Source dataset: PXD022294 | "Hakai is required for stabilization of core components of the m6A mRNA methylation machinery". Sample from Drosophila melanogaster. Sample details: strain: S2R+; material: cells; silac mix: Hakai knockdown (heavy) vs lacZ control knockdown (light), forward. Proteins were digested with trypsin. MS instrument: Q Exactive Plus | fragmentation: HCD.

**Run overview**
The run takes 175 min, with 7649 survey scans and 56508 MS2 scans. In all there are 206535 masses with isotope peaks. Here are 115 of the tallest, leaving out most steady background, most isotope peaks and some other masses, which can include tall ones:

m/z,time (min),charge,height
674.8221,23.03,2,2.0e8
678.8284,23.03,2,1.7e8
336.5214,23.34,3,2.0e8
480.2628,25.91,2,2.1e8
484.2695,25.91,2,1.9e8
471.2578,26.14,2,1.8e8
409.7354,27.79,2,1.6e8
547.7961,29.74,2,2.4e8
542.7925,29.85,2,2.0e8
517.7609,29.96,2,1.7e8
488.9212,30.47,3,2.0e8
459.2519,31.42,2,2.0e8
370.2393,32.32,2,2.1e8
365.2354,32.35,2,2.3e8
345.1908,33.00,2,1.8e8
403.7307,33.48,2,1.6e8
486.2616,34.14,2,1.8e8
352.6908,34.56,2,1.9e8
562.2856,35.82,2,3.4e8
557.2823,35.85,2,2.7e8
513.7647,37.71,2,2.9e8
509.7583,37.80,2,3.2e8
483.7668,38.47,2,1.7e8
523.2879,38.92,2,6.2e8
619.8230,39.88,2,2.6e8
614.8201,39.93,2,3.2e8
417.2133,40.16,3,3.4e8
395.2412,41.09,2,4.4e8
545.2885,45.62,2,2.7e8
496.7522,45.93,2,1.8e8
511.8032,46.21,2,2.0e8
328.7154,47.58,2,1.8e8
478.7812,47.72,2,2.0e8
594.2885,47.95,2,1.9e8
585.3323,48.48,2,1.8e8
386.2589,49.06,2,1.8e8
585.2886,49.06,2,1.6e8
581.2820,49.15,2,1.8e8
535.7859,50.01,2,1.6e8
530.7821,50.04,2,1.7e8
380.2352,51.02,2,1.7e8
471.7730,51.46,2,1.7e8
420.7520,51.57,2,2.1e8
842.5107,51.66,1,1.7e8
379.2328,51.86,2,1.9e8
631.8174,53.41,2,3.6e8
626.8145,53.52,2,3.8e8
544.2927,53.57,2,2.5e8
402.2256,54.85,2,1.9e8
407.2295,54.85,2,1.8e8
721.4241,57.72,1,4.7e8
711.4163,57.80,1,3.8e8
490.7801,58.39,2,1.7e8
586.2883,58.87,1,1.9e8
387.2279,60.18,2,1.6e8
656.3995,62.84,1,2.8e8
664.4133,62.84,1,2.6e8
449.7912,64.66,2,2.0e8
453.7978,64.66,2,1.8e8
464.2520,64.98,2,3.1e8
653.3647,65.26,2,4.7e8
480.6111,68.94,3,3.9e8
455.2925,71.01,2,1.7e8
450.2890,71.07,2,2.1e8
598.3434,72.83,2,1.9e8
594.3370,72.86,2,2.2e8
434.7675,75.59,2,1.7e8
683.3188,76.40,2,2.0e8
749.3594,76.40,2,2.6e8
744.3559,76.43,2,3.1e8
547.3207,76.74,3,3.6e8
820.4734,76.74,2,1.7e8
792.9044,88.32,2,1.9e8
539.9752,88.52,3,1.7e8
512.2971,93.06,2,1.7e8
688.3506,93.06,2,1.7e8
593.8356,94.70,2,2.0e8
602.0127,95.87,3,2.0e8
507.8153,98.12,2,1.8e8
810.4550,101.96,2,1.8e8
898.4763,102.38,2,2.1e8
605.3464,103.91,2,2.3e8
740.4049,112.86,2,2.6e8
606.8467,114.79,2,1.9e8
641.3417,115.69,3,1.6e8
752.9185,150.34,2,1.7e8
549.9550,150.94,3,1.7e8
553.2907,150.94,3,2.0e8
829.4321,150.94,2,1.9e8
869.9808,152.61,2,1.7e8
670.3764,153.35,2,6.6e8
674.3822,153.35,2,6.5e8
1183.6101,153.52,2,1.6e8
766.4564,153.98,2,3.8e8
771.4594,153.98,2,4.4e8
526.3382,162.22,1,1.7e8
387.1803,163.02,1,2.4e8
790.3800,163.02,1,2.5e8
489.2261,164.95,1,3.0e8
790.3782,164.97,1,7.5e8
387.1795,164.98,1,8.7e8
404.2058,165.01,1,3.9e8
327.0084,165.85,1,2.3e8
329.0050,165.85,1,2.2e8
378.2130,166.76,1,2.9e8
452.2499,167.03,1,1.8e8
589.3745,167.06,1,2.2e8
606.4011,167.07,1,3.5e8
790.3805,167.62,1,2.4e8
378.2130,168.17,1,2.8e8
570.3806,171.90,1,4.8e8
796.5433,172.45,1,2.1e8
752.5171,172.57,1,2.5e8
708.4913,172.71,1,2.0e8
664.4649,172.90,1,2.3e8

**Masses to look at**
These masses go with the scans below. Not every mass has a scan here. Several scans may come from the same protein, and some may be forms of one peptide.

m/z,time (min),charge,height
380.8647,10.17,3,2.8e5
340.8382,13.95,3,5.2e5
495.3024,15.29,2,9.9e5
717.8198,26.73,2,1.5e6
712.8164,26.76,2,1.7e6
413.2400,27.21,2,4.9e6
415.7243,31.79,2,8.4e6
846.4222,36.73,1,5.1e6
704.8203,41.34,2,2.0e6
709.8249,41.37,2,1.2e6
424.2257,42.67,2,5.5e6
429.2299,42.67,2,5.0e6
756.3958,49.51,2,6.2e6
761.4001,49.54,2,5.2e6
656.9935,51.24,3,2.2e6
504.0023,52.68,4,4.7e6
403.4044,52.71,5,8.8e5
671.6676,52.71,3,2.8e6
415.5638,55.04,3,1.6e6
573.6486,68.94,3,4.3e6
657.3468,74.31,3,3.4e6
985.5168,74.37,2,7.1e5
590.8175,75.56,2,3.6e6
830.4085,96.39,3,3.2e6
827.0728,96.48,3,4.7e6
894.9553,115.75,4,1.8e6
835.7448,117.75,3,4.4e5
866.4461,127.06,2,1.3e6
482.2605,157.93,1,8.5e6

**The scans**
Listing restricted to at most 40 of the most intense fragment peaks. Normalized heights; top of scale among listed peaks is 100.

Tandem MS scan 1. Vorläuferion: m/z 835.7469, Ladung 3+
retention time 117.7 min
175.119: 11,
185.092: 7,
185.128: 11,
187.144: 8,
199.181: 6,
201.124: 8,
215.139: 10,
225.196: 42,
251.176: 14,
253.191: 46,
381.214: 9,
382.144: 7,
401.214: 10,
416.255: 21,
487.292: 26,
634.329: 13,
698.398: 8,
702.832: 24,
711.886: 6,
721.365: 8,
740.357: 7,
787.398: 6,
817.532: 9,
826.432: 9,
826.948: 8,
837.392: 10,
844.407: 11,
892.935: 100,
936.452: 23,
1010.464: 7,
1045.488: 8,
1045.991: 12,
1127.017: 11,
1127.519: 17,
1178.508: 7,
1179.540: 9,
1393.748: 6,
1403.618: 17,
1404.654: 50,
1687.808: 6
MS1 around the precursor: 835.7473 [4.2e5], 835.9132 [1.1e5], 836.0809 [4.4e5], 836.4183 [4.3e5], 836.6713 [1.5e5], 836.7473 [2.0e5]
Labelled peaks: 175.119 -> y1, 401.214 -> y3, 1179.540 -> y9, 1404.654 -> y11, 702.832 -> y11²⁺, 1687.808 -> y14, 844.407 -> y14²⁺, 892.935 -> y15²⁺, 936.452 -> y16²⁺, 1045.488 -> y18²⁺, 1127.017 -> y19²⁺, 253.191 -> b2, 416.255 -> b3, 487.292 -> b4, 634.329 -> b5, 721.365 -> b6, 225.196 -> a2, 185.092 -> SP internal, 381.214 -> PPSV internal, 382.144 -> YAM(+15.99) internal, 1045.991 -> y18²⁺+i, 1127.519 -> y19²⁺+i
Leading candidate: (+26.02)-LLYAM(+15.99)SPPSVPQTEYHTFPER
Match probability: 0.85
Alternative assignments: another sequence or form 0.15
From: Large subunit GTPase 1 homolog (Ns3, Q9W590)

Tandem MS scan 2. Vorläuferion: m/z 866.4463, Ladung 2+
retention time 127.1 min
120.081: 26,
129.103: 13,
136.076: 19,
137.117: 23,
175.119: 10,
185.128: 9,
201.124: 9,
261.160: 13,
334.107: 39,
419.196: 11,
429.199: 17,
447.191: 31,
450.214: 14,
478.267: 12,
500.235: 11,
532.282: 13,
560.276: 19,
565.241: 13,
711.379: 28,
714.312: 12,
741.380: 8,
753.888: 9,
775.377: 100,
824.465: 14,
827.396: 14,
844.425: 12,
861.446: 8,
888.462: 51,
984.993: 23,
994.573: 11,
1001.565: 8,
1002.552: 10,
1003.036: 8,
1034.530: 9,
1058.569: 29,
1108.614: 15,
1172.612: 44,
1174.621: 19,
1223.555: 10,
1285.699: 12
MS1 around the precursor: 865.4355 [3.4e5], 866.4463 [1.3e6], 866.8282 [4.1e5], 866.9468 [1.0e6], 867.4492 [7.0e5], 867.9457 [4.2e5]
Labelled peaks: 175.119 -> y1, 450.214 -> y3, 565.241 -> y4, 775.377 -> y6, 888.462 -> y7, 1058.569 -> y9, 1172.612 -> y10, 1285.699 -> y11, 334.107 -> b3, 447.191 -> b4, 560.276 -> b5, 844.425 -> b8, 711.379 -> y6-CH4SO, 824.465 -> y7-CH4SO, 994.573 -> y9-CH4SO, 1108.614 -> y10-CH4SO, 714.312 -> b7-NH3, 827.396 -> b8-NH3, 419.196 -> a4, 532.282 -> a5
Leading candidate: ADM(+15.99)LLNGILPIDQM(+15.99)R
Match probability: 0.99
Alternative assignments: -
From: Large subunit GTPase 1 homolog (Ns3, Q9W590)

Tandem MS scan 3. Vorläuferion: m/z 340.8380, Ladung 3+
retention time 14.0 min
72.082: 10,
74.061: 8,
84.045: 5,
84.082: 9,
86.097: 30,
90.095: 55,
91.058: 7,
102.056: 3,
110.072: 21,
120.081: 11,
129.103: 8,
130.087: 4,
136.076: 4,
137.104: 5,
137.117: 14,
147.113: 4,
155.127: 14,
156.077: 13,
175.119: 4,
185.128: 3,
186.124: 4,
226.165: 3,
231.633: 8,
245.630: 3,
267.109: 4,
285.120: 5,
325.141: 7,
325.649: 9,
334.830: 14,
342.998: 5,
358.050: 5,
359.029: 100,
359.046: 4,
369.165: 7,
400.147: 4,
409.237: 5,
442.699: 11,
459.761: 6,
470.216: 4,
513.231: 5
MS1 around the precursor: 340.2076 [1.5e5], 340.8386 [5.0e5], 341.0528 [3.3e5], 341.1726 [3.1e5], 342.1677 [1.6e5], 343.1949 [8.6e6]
Labelled peaks: 156.077 -> y1, 285.120 -> y2, 400.147 -> y3, 513.231 -> y4, 325.649 -> y5²⁺, 369.165 -> y6²⁺, 442.699 -> y7²⁺, 267.109 -> y2-H2O, 84.045 -> E-H2O immonium, 86.097 -> L/I immonium, 102.056 -> E immonium, 110.072 -> H immonium, 120.081 -> F immonium
Leading candidate: K(+8.01)FSHLDEH
Match probability: 0.99
Alternative assignments: -
From: Large subunit GTPase 1 homolog (Ns3, Q9W590)

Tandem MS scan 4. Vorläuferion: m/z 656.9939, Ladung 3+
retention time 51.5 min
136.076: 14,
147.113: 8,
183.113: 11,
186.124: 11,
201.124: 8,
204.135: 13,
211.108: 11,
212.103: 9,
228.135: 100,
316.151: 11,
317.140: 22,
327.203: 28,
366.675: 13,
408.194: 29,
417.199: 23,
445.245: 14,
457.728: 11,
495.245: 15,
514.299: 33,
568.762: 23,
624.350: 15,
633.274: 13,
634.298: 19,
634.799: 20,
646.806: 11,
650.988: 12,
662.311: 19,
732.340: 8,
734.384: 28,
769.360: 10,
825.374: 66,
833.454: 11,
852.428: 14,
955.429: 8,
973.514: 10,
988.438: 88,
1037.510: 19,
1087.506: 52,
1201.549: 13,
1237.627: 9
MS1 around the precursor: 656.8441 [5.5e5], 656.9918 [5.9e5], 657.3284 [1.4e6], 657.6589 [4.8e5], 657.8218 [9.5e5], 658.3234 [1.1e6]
Labelled peaks: 147.113 -> y1, 204.135 -> y2, 514.299 -> y5, 734.384 -> y7, 833.454 -> y8, 1037.510 -> y10, 1237.627 -> y12, 633.274 -> b5, 317.140 -> b5²⁺, 732.340 -> b6, 366.675 -> b6²⁺, 417.199 -> b7²⁺, 495.245 -> b9²⁺, 568.762 -> b10²⁺, 646.806 -> b12²⁺, 186.124 -> y2-H2O, 973.514 -> y10-CH4SO, 408.194 -> b7-H2O²⁺, 457.728 -> b8-H2O²⁺, 825.374 -> b15-NH3²⁺, 650.988 -> prec-H2O³⁺, 183.113 -> VT-H2O internal, 201.124 -> VT internal, 212.103 -> PN internal, 136.076 -> Y immonium
Leading candidate: HTEQHVTVGM(+15.99)VGYPNVGK
Match probability: 0.99
Alternative assignments: -
From: Large subunit GTPase 1 homolog (Ns3, Q9W590)
Likely interfering peptide: INVYYNEASGGK, 2+, precursor 657.82. Ions: 228.135 -> b2, 327.203 -> b3, 662.311 -> y7, 988.438 -> y9, 1087.506 -> y10, 1201.549 -> y11

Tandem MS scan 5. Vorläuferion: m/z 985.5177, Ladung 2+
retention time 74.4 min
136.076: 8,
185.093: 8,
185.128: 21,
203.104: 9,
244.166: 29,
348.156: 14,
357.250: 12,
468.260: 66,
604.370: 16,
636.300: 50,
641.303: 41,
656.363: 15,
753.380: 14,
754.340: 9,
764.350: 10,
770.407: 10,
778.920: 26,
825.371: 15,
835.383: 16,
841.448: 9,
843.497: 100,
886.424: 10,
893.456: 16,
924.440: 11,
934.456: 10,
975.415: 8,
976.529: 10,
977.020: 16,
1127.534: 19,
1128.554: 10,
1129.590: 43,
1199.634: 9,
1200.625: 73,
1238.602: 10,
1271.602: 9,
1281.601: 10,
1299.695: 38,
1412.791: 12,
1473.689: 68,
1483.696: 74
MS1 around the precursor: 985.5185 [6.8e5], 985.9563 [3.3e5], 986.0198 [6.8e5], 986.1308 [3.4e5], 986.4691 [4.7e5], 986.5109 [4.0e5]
Labelled peaks: 468.260 -> y3, 604.370 -> y4, 843.497 -> y7, 1129.590 -> y10, 1200.625 -> y11, 1299.695 -> y12, 1412.791 -> y13, 778.920 -> y15²⁺, 185.128 -> b2, 770.407 -> b8, 841.448 -> b9, 1127.534 -> b12, 893.456 -> b18²⁺, 753.380 -> b8-NH3
Leading candidate: LANDGSLVAGNDPAAK(+8.01)PWR(+10.01)
Match probability: 0.99
Alternative assignments: -
From: Large subunit GTPase 1 homolog (Ns3, Q9W590)

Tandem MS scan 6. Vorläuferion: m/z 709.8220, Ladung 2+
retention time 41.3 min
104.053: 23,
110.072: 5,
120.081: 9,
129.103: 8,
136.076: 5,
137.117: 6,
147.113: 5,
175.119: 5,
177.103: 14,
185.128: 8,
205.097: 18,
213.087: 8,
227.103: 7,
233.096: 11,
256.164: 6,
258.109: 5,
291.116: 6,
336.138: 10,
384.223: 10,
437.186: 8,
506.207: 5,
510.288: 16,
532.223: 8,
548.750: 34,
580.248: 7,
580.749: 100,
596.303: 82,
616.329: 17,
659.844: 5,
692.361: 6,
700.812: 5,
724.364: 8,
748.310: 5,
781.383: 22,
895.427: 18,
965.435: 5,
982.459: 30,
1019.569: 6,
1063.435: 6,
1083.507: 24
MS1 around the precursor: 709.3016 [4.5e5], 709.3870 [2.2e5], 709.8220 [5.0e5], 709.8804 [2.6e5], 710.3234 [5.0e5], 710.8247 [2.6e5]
Labelled peaks: 185.128 -> y1, 256.164 -> y2, 384.223 -> y3, 596.303 -> y5, 724.364 -> y6, 781.383 -> y7, 895.427 -> y8, 982.459 -> y9, 1083.507 -> y10, 205.097 -> b2, 336.138 -> b3, 437.186 -> b4, 965.435 -> y9-NH3, 506.207 -> b5-H2O, 177.103 -> a2, 700.812 -> prec-H2O²⁺, 213.087 -> PD internal, 233.096 -> MT internal, 104.053 -> M immonium, 120.081 -> F immonium
Leading candidate: GFMTSNGQPDQAR(+10.01)
Match probability: 0.99
Alternative assignments: -
From: Large subunit GTPase 1 homolog (Ns3, Q9W590)

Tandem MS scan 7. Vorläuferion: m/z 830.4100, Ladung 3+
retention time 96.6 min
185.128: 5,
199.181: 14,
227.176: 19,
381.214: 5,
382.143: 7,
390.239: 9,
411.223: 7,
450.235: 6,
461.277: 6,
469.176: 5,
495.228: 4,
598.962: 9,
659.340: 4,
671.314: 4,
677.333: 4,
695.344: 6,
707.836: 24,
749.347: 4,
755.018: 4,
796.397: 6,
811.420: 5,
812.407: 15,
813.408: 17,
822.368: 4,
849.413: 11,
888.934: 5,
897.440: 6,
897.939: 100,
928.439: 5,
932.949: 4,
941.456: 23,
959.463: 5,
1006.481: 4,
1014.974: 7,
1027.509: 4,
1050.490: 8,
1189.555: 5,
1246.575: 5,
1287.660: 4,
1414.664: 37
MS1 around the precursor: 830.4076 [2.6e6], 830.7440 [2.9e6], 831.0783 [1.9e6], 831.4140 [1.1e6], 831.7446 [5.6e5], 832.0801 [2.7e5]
Labelled peaks: 185.128 -> y1, 411.223 -> y3, 659.340 -> y5, 796.397 -> y6, 959.463 -> y7, 1189.555 -> y9, 1414.664 -> y11, 707.836 -> y11²⁺, 849.413 -> y14²⁺, 897.939 -> y15²⁺, 941.456 -> y16²⁺, 1014.974 -> y17²⁺, 1050.490 -> y18²⁺, 755.018 -> y19³⁺, 227.176 -> b2, 390.239 -> b3, 461.277 -> b4, 695.344 -> b6, 888.934 -> y15-H2O²⁺, 932.949 -> y16-NH3²⁺, 677.333 -> b6-H2O, 199.181 -> a2, 381.214 -> PPSV internal, 382.143 -> YAM(+15.99) internal, 469.176 -> YAM(+15.99)S internal, 495.228 -> LYAM(+15.99) internal
Leading candidate: LLYAM(+15.99)SPPSVPQTEYHTFPER(+10.01)
Match probability: 0.99
Alternative assignments: -
From: Large subunit GTPase 1 homolog (Ns3, Q9W590)

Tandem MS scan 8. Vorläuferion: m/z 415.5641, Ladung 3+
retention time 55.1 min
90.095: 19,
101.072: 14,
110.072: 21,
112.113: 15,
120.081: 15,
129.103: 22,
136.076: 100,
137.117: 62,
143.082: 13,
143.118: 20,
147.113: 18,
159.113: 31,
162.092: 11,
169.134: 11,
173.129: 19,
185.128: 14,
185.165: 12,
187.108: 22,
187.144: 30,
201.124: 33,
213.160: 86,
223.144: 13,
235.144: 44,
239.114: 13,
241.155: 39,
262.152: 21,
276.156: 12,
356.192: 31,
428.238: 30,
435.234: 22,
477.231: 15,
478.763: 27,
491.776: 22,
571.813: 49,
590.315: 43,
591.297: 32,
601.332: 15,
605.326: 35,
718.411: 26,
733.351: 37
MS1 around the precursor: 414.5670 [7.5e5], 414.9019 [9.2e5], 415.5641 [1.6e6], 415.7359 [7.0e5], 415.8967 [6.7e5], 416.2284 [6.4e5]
Labelled peaks: 185.128 -> y1, 356.192 -> y3, 733.351 -> y6, 435.234 -> y7²⁺, 491.776 -> y8²⁺, 235.144 -> a2, 136.076 -> Y immonium
Leading candidate: YVLK(+8.01)DYVNGR(+10.01)
Match probability: 0.70
Alternative assignments: another sequence or form 0.30
From: Large subunit GTPase 1 homolog (Ns3, Q9W590), if the peptide is right

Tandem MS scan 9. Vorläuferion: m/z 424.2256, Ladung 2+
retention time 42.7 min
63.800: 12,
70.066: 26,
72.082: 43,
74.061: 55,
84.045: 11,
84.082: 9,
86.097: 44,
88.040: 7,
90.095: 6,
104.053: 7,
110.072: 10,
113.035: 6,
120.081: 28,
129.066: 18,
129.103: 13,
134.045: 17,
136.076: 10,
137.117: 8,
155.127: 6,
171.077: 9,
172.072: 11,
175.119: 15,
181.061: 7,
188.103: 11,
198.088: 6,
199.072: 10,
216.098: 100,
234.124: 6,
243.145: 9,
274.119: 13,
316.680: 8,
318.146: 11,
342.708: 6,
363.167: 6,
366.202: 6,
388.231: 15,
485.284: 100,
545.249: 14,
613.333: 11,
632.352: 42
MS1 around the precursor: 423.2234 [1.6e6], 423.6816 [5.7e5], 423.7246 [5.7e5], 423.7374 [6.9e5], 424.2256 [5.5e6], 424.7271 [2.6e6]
Labelled peaks: 175.119 -> y1, 388.231 -> y3, 485.284 -> y4, 243.145 -> y4²⁺, 632.352 -> y5, 316.680 -> y5²⁺, 216.098 -> b2, 363.167 -> b3, 198.088 -> b2-H2O, 199.072 -> b2-NH3, 74.061 -> a1, 188.103 -> a2, 70.066 -> P immonium, 72.082 -> V immonium, 120.081 -> F immonium
Leading candidate: TNFPNVR
Match probability: 0.95
Alternative assignments: -
From: Large subunit GTPase 1 homolog (Ns3, Q9W590)

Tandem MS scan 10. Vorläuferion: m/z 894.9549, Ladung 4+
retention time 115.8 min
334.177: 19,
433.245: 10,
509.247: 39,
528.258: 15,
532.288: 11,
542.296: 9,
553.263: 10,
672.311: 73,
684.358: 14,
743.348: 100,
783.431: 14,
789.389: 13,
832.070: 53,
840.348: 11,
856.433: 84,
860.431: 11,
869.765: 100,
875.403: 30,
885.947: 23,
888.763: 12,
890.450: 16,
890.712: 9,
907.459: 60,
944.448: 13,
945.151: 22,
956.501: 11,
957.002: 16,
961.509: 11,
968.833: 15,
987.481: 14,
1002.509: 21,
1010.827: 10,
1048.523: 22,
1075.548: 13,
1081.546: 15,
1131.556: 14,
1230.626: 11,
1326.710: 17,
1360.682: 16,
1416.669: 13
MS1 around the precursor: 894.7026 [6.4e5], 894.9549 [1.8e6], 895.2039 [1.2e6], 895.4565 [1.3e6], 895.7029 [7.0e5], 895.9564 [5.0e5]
Labelled peaks: 509.247 -> y4, 672.311 -> y5, 743.348 -> y6, 856.433 -> y7, 944.448 -> y24³⁺, 1010.827 -> y26³⁺, 1048.523 -> y27³⁺, 1081.546 -> y28³⁺, 334.177 -> b3, 433.245 -> b4, 832.070 -> b22³⁺, 869.765 -> b23³⁺, 1360.682 -> b24²⁺, 907.459 -> b24³⁺, 945.151 -> b25³⁺, 968.833 -> b26³⁺, 684.358 -> b13-H2O²⁺, 890.450 -> prec-NH3⁴⁺
Leading candidate: YGIVIAKPLEGEDM(+15.99)ERPPHSEELLLAYGYNR via the M+1 peak
Match probability: 0.90
Alternative assignments: -
From: Large subunit GTPase 1 homolog (Ns3, Q9W590)

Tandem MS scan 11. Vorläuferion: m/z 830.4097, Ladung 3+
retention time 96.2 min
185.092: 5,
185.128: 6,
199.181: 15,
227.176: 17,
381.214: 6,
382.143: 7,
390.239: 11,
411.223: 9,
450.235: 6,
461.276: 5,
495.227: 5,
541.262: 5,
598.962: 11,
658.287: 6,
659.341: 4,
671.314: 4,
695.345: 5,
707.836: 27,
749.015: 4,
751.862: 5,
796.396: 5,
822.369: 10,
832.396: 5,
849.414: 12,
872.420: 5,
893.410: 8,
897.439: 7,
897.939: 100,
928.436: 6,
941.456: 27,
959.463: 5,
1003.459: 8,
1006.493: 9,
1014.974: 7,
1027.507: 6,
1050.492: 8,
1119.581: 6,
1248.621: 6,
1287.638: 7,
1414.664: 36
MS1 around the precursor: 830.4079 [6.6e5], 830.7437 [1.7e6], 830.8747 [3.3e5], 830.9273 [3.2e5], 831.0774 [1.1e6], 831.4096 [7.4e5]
Same precursor as scan 7 and at about the same time. Recurring here: scan 7's y7, y11, y11²⁺, y14²⁺, y15²⁺, y16²⁺, y17²⁺ and y18²⁺.
Labelled peaks: 185.128 -> y1, 411.223 -> y3, 659.341 -> y5, 796.396 -> y6, 959.463 -> y7, 1414.664 -> y11, 707.836 -> y11²⁺, 849.414 -> y14²⁺, 897.939 -> y15²⁺, 941.456 -> y16²⁺, 1014.974 -> y17²⁺, 1050.492 -> y18²⁺, 227.176 -> b2, 390.239 -> b3, 461.276 -> b4, 695.345 -> b6, 541.262 -> y4-NH3, 199.181 -> a2, 185.092 -> SP internal, 381.214 -> PPSV internal, 382.143 -> YAM(+15.99) internal, 495.227 -> LYAM(+15.99) internal
Leading candidate: LLYAM(+15.99)SPPSVPQTEYHTFPER(+10.01)
Match probability: 0.99
Alternative assignments: -
From: Large subunit GTPase 1 homolog (Ns3, Q9W590)

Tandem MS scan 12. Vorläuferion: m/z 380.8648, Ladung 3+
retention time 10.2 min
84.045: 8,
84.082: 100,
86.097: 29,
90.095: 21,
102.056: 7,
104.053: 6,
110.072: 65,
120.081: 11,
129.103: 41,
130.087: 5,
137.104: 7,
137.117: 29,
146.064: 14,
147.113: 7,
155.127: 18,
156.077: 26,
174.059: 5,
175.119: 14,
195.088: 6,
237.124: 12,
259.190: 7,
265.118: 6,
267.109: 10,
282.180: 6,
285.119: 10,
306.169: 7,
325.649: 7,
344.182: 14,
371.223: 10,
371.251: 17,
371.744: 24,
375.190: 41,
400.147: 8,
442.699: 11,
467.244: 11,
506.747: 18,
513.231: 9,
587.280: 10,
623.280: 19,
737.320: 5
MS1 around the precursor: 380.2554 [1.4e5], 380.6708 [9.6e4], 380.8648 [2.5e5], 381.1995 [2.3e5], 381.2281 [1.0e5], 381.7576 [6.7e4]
Compared with scan 3, the neutral mass is about 120.08 Da heavier. Shared peaks include that scan's y1, y2, y3, y4, y5²⁺ and y7²⁺.
Labelled peaks: 156.077 -> y1, 285.119 -> y2, 400.147 -> y3, 513.231 -> y4, 325.649 -> y5²⁺, 737.320 -> y6, 442.699 -> y7²⁺, 506.747 -> y8²⁺, 129.103 -> b2²⁺, 371.223 -> b6²⁺, 267.109 -> y2-H2O, 306.169 -> b5-NH3²⁺, 375.190 -> prec-NH3³⁺, 84.045 -> E-H2O immonium, 84.082 -> K-NH3 immonium, 86.097 -> L/I immonium, 102.056 -> E immonium, 110.072 -> H immonium, 120.081 -> F immonium
Leading candidate: KKFSHLDEH
Match probability: 0.99
Alternative assignments: -
From: Large subunit GTPase 1 homolog (Ns3, Q9W590)

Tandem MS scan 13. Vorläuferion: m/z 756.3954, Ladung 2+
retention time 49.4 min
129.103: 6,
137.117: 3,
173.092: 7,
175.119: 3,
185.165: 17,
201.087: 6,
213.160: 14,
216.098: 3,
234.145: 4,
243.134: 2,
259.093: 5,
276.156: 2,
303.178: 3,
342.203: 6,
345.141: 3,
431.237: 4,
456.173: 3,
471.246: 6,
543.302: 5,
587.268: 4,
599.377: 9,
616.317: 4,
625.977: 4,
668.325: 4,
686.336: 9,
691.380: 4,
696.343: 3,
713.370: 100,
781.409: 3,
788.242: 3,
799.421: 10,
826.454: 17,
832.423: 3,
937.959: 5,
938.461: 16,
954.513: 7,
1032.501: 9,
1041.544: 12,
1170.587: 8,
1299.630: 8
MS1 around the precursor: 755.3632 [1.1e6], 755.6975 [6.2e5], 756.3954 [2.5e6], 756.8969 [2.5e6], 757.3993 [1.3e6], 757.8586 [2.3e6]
Labelled peaks: 175.119 -> y1, 303.178 -> y2, 431.237 -> y3, 616.317 -> y5, 713.370 -> y6, 826.454 -> y7, 954.513 -> y8, 1041.544 -> y9, 1170.587 -> y10, 1299.630 -> y11, 213.160 -> b2, 342.203 -> b3, 471.246 -> b4, 686.336 -> b6, 799.421 -> b7, 696.343 -> y6-NH3, 668.325 -> b6-H2O, 781.409 -> b7-H2O, 185.165 -> a2, 216.098 -> SQ internal, 243.134 -> IE internal, 259.093 -> EE internal, 345.141 -> ESQ internal
Leading candidate: VIEESQLPGQQQR
Match probability: 0.99
Alternative assignments: -
From: Large subunit GTPase 1 homolog (Ns3, Q9W590)

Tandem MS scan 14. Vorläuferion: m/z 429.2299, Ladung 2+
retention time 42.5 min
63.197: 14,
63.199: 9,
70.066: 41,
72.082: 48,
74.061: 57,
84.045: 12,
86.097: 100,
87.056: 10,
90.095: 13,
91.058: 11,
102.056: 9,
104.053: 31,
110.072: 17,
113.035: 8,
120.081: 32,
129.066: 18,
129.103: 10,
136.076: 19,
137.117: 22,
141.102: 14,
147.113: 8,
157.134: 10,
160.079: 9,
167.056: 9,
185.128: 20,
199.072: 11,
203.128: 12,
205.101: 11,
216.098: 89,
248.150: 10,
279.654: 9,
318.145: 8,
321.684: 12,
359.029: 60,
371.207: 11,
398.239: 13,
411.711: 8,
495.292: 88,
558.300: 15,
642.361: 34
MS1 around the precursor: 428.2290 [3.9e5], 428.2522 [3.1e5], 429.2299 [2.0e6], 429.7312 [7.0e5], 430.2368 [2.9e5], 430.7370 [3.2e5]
Compared with scan 9, the neutral mass is about 10.01 Da heavier. The peaks in common include scan 9's b2. Moved by the same mass, divided by the ion's charge: that scan's y1 to 185.128, y3 to 398.239, y4 to 495.292, y4²⁺ to 248.150, y5 to 642.361.
Labelled peaks: 185.128 -> y1, 398.239 -> y3, 495.292 -> y4, 248.150 -> y4²⁺, 642.361 -> y5, 321.684 -> y5²⁺, 216.098 -> b2, 199.072 -> b2-NH3, 74.061 -> a1, 70.066 -> P immonium, 72.082 -> V immonium, 87.056 -> N immonium, 120.081 -> F immonium
Leading candidate: TNFPNVR(+10.01)
Match probability: 0.95
Alternative assignments: -
From: Large subunit GTPase 1 homolog (Ns3, Q9W590)

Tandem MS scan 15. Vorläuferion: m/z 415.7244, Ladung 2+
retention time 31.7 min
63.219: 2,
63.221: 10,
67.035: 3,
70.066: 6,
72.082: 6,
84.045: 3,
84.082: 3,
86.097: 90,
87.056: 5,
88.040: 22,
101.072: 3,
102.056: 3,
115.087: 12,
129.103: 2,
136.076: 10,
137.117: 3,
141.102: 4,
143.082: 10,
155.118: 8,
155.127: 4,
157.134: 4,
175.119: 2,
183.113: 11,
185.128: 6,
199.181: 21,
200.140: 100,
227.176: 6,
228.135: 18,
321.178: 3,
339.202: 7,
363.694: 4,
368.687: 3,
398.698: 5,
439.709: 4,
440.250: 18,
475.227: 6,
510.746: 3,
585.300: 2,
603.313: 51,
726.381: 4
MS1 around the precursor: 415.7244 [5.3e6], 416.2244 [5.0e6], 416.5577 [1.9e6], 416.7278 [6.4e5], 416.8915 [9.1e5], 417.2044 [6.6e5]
Labelled peaks: 185.128 -> y1, 339.202 -> y3, 440.250 -> y4, 603.313 -> y5, 228.135 -> b2, 585.300 -> y5-H2O, 87.056 -> a1, 200.140 -> a2, 70.066 -> P immonium, 86.097 -> L/I immonium, 136.076 -> Y immonium
Leading candidate: NIYTGPR(+10.01)
Match probability: 0.95
Alternative assignments: -
From: Large subunit GTPase 1 homolog (Ns3, Q9W590)

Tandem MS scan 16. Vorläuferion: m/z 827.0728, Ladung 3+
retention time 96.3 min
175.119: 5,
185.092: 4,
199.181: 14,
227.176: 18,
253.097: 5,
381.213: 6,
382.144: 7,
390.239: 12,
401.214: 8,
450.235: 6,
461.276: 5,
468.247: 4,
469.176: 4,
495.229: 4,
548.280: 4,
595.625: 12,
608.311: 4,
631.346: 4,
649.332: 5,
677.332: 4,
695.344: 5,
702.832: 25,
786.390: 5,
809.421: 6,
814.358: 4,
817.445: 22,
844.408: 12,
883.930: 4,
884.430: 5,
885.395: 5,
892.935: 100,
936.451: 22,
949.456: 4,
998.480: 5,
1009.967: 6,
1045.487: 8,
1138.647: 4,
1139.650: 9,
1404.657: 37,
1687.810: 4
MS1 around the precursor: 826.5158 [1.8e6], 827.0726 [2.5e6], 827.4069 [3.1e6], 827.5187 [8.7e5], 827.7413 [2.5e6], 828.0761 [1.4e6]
Compared with scan 11, this peptide measures about 10.01 Da lighter. Shared peaks include scan 11's b2, b3, b4 and b6. Shifted by that mass: scan 11's y1 to 175.119, y3 to 401.214, y5 to 649.332, y6 to 786.390, y7 to 949.456.
Labelled peaks: 175.119 -> y1, 401.214 -> y3, 548.280 -> y4, 649.332 -> y5, 786.390 -> y6, 949.456 -> y7, 1404.657 -> y11, 702.832 -> y11²⁺, 1687.810 -> y14, 844.408 -> y14²⁺, 892.935 -> y15²⁺, 936.451 -> y16²⁺, 1009.967 -> y17²⁺, 1045.487 -> y18²⁺, 227.176 -> b2, 390.239 -> b3, 461.276 -> b4, 608.311 -> b5, 695.344 -> b6, 883.930 -> y15-H2O²⁺, 631.346 -> b6-CH4SO, 677.332 -> b6-H2O, 199.181 -> a2, 185.092 -> SP internal, 381.213 -> PPSV internal, 382.144 -> YAM(+15.99) internal, 469.176 -> YAM(+15.99)S internal, 495.229 -> LYAM(+15.99) internal, 884.430 -> y15-H2O²⁺+i
Leading candidate: LLYAM(+15.99)SPPSVPQTEYHTFPER
Match probability: 0.99
Alternative assignments: -
From: Large subunit GTPase 1 homolog (Ns3, Q9W590)

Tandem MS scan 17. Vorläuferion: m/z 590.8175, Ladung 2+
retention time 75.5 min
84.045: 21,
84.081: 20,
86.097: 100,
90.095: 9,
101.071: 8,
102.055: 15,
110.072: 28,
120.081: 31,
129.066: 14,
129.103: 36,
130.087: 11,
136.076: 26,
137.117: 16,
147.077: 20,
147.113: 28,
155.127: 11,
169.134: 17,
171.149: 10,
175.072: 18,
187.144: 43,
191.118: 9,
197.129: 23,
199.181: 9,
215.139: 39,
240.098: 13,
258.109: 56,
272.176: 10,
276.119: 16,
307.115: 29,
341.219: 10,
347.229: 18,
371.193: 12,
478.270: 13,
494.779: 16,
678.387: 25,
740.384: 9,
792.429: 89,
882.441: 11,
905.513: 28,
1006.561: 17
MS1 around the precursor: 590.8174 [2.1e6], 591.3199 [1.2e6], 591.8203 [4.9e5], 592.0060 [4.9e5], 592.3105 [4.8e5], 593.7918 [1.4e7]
Labelled peaks: 147.113 -> y1, 347.229 -> y3, 478.270 -> y4, 678.387 -> y6, 792.429 -> y7, 905.513 -> y8, 1006.561 -> y9, 175.072 -> b2, 276.119 -> b3, 129.103 -> y1-H2O, 130.087 -> y1-NH3, 494.779 -> y9-H2O²⁺, 258.109 -> b3-H2O, 371.193 -> b4-H2O, 147.077 -> a2, 187.144 -> TI-CO internal, 197.129 -> TI-H2O internal, 215.139 -> TI internal, 84.081 -> K-NH3 immonium, 86.097 -> L/I immonium
Leading candidate: SSTINSLMTVK
Match probability: 0.99
Alternative assignments: -
From: Large subunit GTPase 1 homolog (Ns3, Q9W590)

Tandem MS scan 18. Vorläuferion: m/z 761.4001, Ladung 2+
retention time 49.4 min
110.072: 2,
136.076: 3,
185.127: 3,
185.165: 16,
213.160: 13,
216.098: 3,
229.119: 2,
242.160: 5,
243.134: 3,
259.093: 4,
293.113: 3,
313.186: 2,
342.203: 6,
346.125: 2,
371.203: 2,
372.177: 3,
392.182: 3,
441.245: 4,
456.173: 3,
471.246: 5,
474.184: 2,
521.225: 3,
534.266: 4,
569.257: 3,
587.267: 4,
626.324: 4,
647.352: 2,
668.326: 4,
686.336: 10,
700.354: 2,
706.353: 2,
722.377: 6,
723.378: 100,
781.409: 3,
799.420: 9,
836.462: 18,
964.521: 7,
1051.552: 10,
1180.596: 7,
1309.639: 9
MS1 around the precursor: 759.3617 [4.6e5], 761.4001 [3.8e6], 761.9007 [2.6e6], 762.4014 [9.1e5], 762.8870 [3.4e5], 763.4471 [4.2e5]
Relative to scan 13, the neutral mass is about 10.01 Da heavier. Shared peaks include scan 13's b2, b3, b4, b6 and b7. Moved by the same mass: scan 13's y1 to 185.127, y2 to 313.186, y3 to 441.245, y5 to 626.324, y6 to 723.378.
Labelled peaks: 185.127 -> y1, 313.186 -> y2, 441.245 -> y3, 626.324 -> y5, 723.378 -> y6, 836.462 -> y7, 964.521 -> y8, 1051.552 -> y9, 1180.596 -> y10, 1309.639 -> y11, 213.160 -> b2, 342.203 -> b3, 471.246 -> b4, 686.336 -> b6, 799.420 -> b7, 706.353 -> y6-NH3, 668.326 -> b6-H2O, 781.409 -> b7-H2O, 185.165 -> a2, 216.098 -> SQ internal, 243.134 -> IE internal, 259.093 -> EE internal, 346.125 -> EES internal, 372.177 -> IEE internal, 474.184 -> EESQ internal
Leading candidate: VIEESQLPGQQQR(+10.01)
Match probability: 0.99
Alternative assignments: -
From: Large subunit GTPase 1 homolog (Ns3, Q9W590)

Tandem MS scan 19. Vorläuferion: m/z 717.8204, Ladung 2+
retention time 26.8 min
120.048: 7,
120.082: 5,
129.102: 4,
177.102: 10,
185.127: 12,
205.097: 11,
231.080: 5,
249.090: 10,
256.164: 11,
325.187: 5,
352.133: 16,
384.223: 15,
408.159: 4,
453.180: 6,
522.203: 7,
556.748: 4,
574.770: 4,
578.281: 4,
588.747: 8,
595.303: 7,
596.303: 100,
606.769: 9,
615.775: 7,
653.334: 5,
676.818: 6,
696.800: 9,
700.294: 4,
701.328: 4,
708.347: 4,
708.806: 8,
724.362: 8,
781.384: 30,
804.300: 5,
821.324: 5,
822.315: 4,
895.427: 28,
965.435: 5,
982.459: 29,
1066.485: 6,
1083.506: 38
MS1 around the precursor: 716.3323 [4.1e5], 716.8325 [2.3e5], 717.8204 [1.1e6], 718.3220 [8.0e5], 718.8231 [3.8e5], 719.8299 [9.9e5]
Compared with scan 6, this peptide measures about 16.00 Da heavier. The peaks in common include scan 6's y2, y3, y5, y6, y7, y8, y9 and y10. Moved by the same mass: scan 6's b3 to 352.133, b4 to 453.180.
Labelled peaks: 185.127 -> y1, 256.164 -> y2, 384.223 -> y3, 596.303 -> y5, 724.362 -> y6, 781.384 -> y7, 895.427 -> y8, 982.459 -> y9, 1083.506 -> y10, 615.775 -> y11²⁺, 205.097 -> b2, 352.133 -> b3, 453.180 -> b4, 965.435 -> y9-NH3, 1066.485 -> y10-NH3, 606.769 -> y11-H2O²⁺, 522.203 -> b5-H2O, 821.324 -> b8-H2O, 822.315 -> b8-NH3, 177.102 -> a2, 231.080 -> M(+15.99)T-H2O internal, 249.090 -> M(+15.99)T internal, 120.082 -> F immonium
Leading candidate: GFM(+15.99)TSNGQPDQAR(+10.01)
Match probability: 0.99
Alternative assignments: -
From: Large subunit GTPase 1 homolog (Ns3, Q9W590)

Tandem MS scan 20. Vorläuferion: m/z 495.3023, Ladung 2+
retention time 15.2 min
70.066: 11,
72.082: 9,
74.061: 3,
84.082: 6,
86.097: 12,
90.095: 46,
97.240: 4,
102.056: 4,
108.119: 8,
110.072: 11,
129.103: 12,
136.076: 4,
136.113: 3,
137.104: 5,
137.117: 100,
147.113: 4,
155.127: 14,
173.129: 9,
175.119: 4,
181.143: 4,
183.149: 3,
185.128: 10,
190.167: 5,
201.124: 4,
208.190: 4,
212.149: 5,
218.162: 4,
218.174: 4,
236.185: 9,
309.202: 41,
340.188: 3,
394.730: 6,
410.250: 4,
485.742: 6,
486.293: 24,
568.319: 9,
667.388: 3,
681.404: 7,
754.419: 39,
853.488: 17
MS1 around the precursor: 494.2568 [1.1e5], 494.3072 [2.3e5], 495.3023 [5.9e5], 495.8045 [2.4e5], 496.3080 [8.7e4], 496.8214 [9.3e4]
Labelled peaks: 155.127 -> y1, 212.149 -> y2, 309.202 -> y3, 410.250 -> y4, 568.319 -> y6, 667.388 -> y7, 754.419 -> y8, 853.488 -> y9, 236.185 -> b2, 681.404 -> b7, 137.117 -> y1-H2O, 218.174 -> b2-H2O, 208.190 -> a2, 486.293 -> prec-H2O²⁺, 70.066 -> P immonium, 72.082 -> V immonium, 74.061 -> T immonium
Leading candidate: K(+8.01)VSVSATPGK(+8.01)
Match probability: 0.99
Alternative assignments: -
From: Large subunit GTPase 1 homolog (Ns3, Q9W590)

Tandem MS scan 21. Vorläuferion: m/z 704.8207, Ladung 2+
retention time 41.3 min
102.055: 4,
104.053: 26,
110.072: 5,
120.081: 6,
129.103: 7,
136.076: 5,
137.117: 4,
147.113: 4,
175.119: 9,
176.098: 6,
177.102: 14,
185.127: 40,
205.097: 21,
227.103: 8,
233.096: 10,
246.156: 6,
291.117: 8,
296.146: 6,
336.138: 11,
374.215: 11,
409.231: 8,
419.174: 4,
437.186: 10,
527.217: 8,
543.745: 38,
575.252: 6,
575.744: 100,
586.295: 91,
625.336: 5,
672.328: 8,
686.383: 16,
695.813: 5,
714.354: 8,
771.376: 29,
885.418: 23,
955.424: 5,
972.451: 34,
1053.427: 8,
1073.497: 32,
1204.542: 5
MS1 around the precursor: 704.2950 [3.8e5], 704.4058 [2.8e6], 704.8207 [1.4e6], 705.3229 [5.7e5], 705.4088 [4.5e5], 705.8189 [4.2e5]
Relative to scan 6, this peptide measures about 10.00 Da lighter. Shared peaks include scan 6's b2, b3 and b4. Shifted by that mass: that scan's y1 to 175.119, y2 to 246.156, y3 to 374.215, y5 to 586.295, y6 to 714.354.
Labelled peaks: 175.119 -> y1, 246.156 -> y2, 374.215 -> y3, 586.295 -> y5, 714.354 -> y6, 771.376 -> y7, 885.418 -> y8, 972.451 -> y9, 1073.497 -> y10, 1204.542 -> y11, 205.097 -> b2, 336.138 -> b3, 437.186 -> b4, 955.424 -> y9-NH3, 419.174 -> b4-H2O, 177.102 -> a2, 695.813 -> prec-H2O²⁺, 233.096 -> MT internal, 104.053 -> M immonium, 120.081 -> F immonium
Leading candidate: GFMTSNGQPDQAR
Match probability: 0.99
Alternative assignments: -
From: Large subunit GTPase 1 homolog (Ns3, Q9W590)

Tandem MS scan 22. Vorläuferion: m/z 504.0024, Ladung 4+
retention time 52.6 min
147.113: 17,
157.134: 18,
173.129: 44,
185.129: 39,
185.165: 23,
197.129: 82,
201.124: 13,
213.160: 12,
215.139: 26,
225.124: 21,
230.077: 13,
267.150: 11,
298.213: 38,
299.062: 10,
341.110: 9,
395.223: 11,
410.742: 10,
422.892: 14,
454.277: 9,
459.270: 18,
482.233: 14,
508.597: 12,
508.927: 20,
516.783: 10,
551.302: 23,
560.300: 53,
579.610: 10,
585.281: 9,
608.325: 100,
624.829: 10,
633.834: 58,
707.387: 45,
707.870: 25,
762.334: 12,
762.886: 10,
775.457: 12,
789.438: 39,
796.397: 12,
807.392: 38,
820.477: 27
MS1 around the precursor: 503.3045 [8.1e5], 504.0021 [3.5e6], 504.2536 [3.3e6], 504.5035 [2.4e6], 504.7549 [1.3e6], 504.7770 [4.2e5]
Labelled peaks: 147.113 -> y1, 454.277 -> y4, 789.438 -> y7, 395.223 -> y7²⁺, 459.270 -> y8²⁺, 516.783 -> y9²⁺, 560.300 -> y10²⁺, 633.834 -> y11²⁺, 422.892 -> y11³⁺, 624.829 -> y11-H2O²⁺, 762.886 -> y13-NH3²⁺, 225.124 -> b2-H2O, 215.139 -> a2
Leading candidate: ELDNQFFSDKPTHAHVK
Match probability: 0.90
Alternative assignments: -
From: Large subunit GTPase 1 homolog (Ns3, Q9W590)

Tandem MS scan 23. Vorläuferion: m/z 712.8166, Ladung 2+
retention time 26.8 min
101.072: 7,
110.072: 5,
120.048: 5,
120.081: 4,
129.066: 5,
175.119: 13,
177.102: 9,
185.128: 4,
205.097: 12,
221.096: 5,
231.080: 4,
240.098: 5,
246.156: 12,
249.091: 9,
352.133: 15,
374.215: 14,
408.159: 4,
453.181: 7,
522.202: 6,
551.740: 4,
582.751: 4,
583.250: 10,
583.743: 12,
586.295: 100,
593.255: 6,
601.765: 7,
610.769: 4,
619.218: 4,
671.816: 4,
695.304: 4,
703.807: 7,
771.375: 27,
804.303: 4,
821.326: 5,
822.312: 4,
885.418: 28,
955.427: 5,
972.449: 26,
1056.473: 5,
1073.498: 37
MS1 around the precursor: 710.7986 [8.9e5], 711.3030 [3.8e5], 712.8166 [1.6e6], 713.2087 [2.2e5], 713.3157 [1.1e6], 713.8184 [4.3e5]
Compared with scan 19, the neutral mass is about 10.01 Da lighter. The peaks in common include that scan's b2, b3 and b4. Shifted by that mass: scan 19's y1 to 175.119, y2 to 246.156, y3 to 374.215, y5 to 586.295, y7 to 771.375.
Labelled peaks: 175.119 -> y1, 246.156 -> y2, 374.215 -> y3, 586.295 -> y5, 771.375 -> y7, 885.418 -> y8, 972.449 -> y9, 1073.498 -> y10, 610.769 -> y11²⁺, 205.097 -> b2, 352.133 -> b3, 453.181 -> b4, 955.427 -> y9-NH3, 1056.473 -> y10-NH3, 601.765 -> y11-H2O²⁺, 522.202 -> b5-H2O, 821.326 -> b8-H2O, 822.312 -> b8-NH3, 177.102 -> a2, 703.807 -> prec-H2O²⁺, 221.096 -> M(+15.99)T-CO internal, 231.080 -> M(+15.99)T-H2O internal, 249.091 -> M(+15.99)T internal, 101.072 -> Q immonium, 120.081 -> F immonium
Leading candidate: GFM(+15.99)TSNGQPDQAR
Match probability: 0.99
Alternative assignments: -
From: Large subunit GTPase 1 homolog (Ns3, Q9W590)

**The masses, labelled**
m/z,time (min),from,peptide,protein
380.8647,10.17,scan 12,KKFSHLDEH,Ns3
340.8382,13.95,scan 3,K(+8.01)FSHLDEH,Ns3
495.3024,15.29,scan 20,K(+8.01)VSVSATPGK(+8.01),Ns3
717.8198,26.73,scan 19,GFM(+15.99)TSNGQPDQAR(+10.01),Ns3
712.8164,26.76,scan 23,GFM(+15.99)TSNGQPDQAR,Ns3
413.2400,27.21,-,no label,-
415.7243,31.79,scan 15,NIYTGPR(+10.01),Ns3
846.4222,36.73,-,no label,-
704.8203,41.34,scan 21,GFMTSNGQPDQAR,Ns3
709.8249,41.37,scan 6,GFMTSNGQPDQAR(+10.01),Ns3
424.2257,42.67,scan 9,TNFPNVR,Ns3
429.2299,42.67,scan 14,TNFPNVR(+10.01),Ns3
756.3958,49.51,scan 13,VIEESQLPGQQQR,Ns3
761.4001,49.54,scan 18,VIEESQLPGQQQR(+10.01),Ns3
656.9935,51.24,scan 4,HTEQHVTVGM(+15.99)VGYPNVGK,Ns3
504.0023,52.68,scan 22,ELDNQFFSDKPTHAHVK,Ns3
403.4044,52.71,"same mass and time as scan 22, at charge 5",ELDNQFFSDKPTHAHVK,Ns3
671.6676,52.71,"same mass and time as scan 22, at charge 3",ELDNQFFSDKPTHAHVK,Ns3
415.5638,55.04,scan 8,YVLK(+8.01)DYVNGR(+10.01) (uncertain),"Ns3, if the peptide is right"
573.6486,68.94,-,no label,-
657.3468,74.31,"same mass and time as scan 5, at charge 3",LANDGSLVAGNDPAAK(+8.01)PWR(+10.01),Ns3
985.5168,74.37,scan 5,LANDGSLVAGNDPAAK(+8.01)PWR(+10.01),Ns3
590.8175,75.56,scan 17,SSTINSLMTVK,Ns3
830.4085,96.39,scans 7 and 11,LLYAM(+15.99)SPPSVPQTEYHTFPER(+10.01),Ns3
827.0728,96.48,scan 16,LLYAM(+15.99)SPPSVPQTEYHTFPER,Ns3
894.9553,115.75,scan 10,YGIVIAKPLEGEDM(+15.99)ERPPHSEELLLAYGYNR via the M+1 peak,Ns3
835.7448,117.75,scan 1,(+26.02)-LLYAM(+15.99)SPPSVPQTEYHTFPER,Ns3
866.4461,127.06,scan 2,ADM(+15.99)LLNGILPIDQM(+15.99)R,Ns3
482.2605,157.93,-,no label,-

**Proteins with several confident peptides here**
- Scans 1, 2, 3, 4, 5, 6, 7, 9, 10, 11, 12, 13, 14, 15, 16, 17, 18, 19, 20, 21, 22 and 23: 14 peptides of Large subunit GTPase 1 homolog (Ns3, Q9W590). These scans cover residues 326-371, 402-416, 438-481, 495-515, 519-531, 542-558, 561-586 and 598-606 of its 606 residues. Scan 8 may belong here too.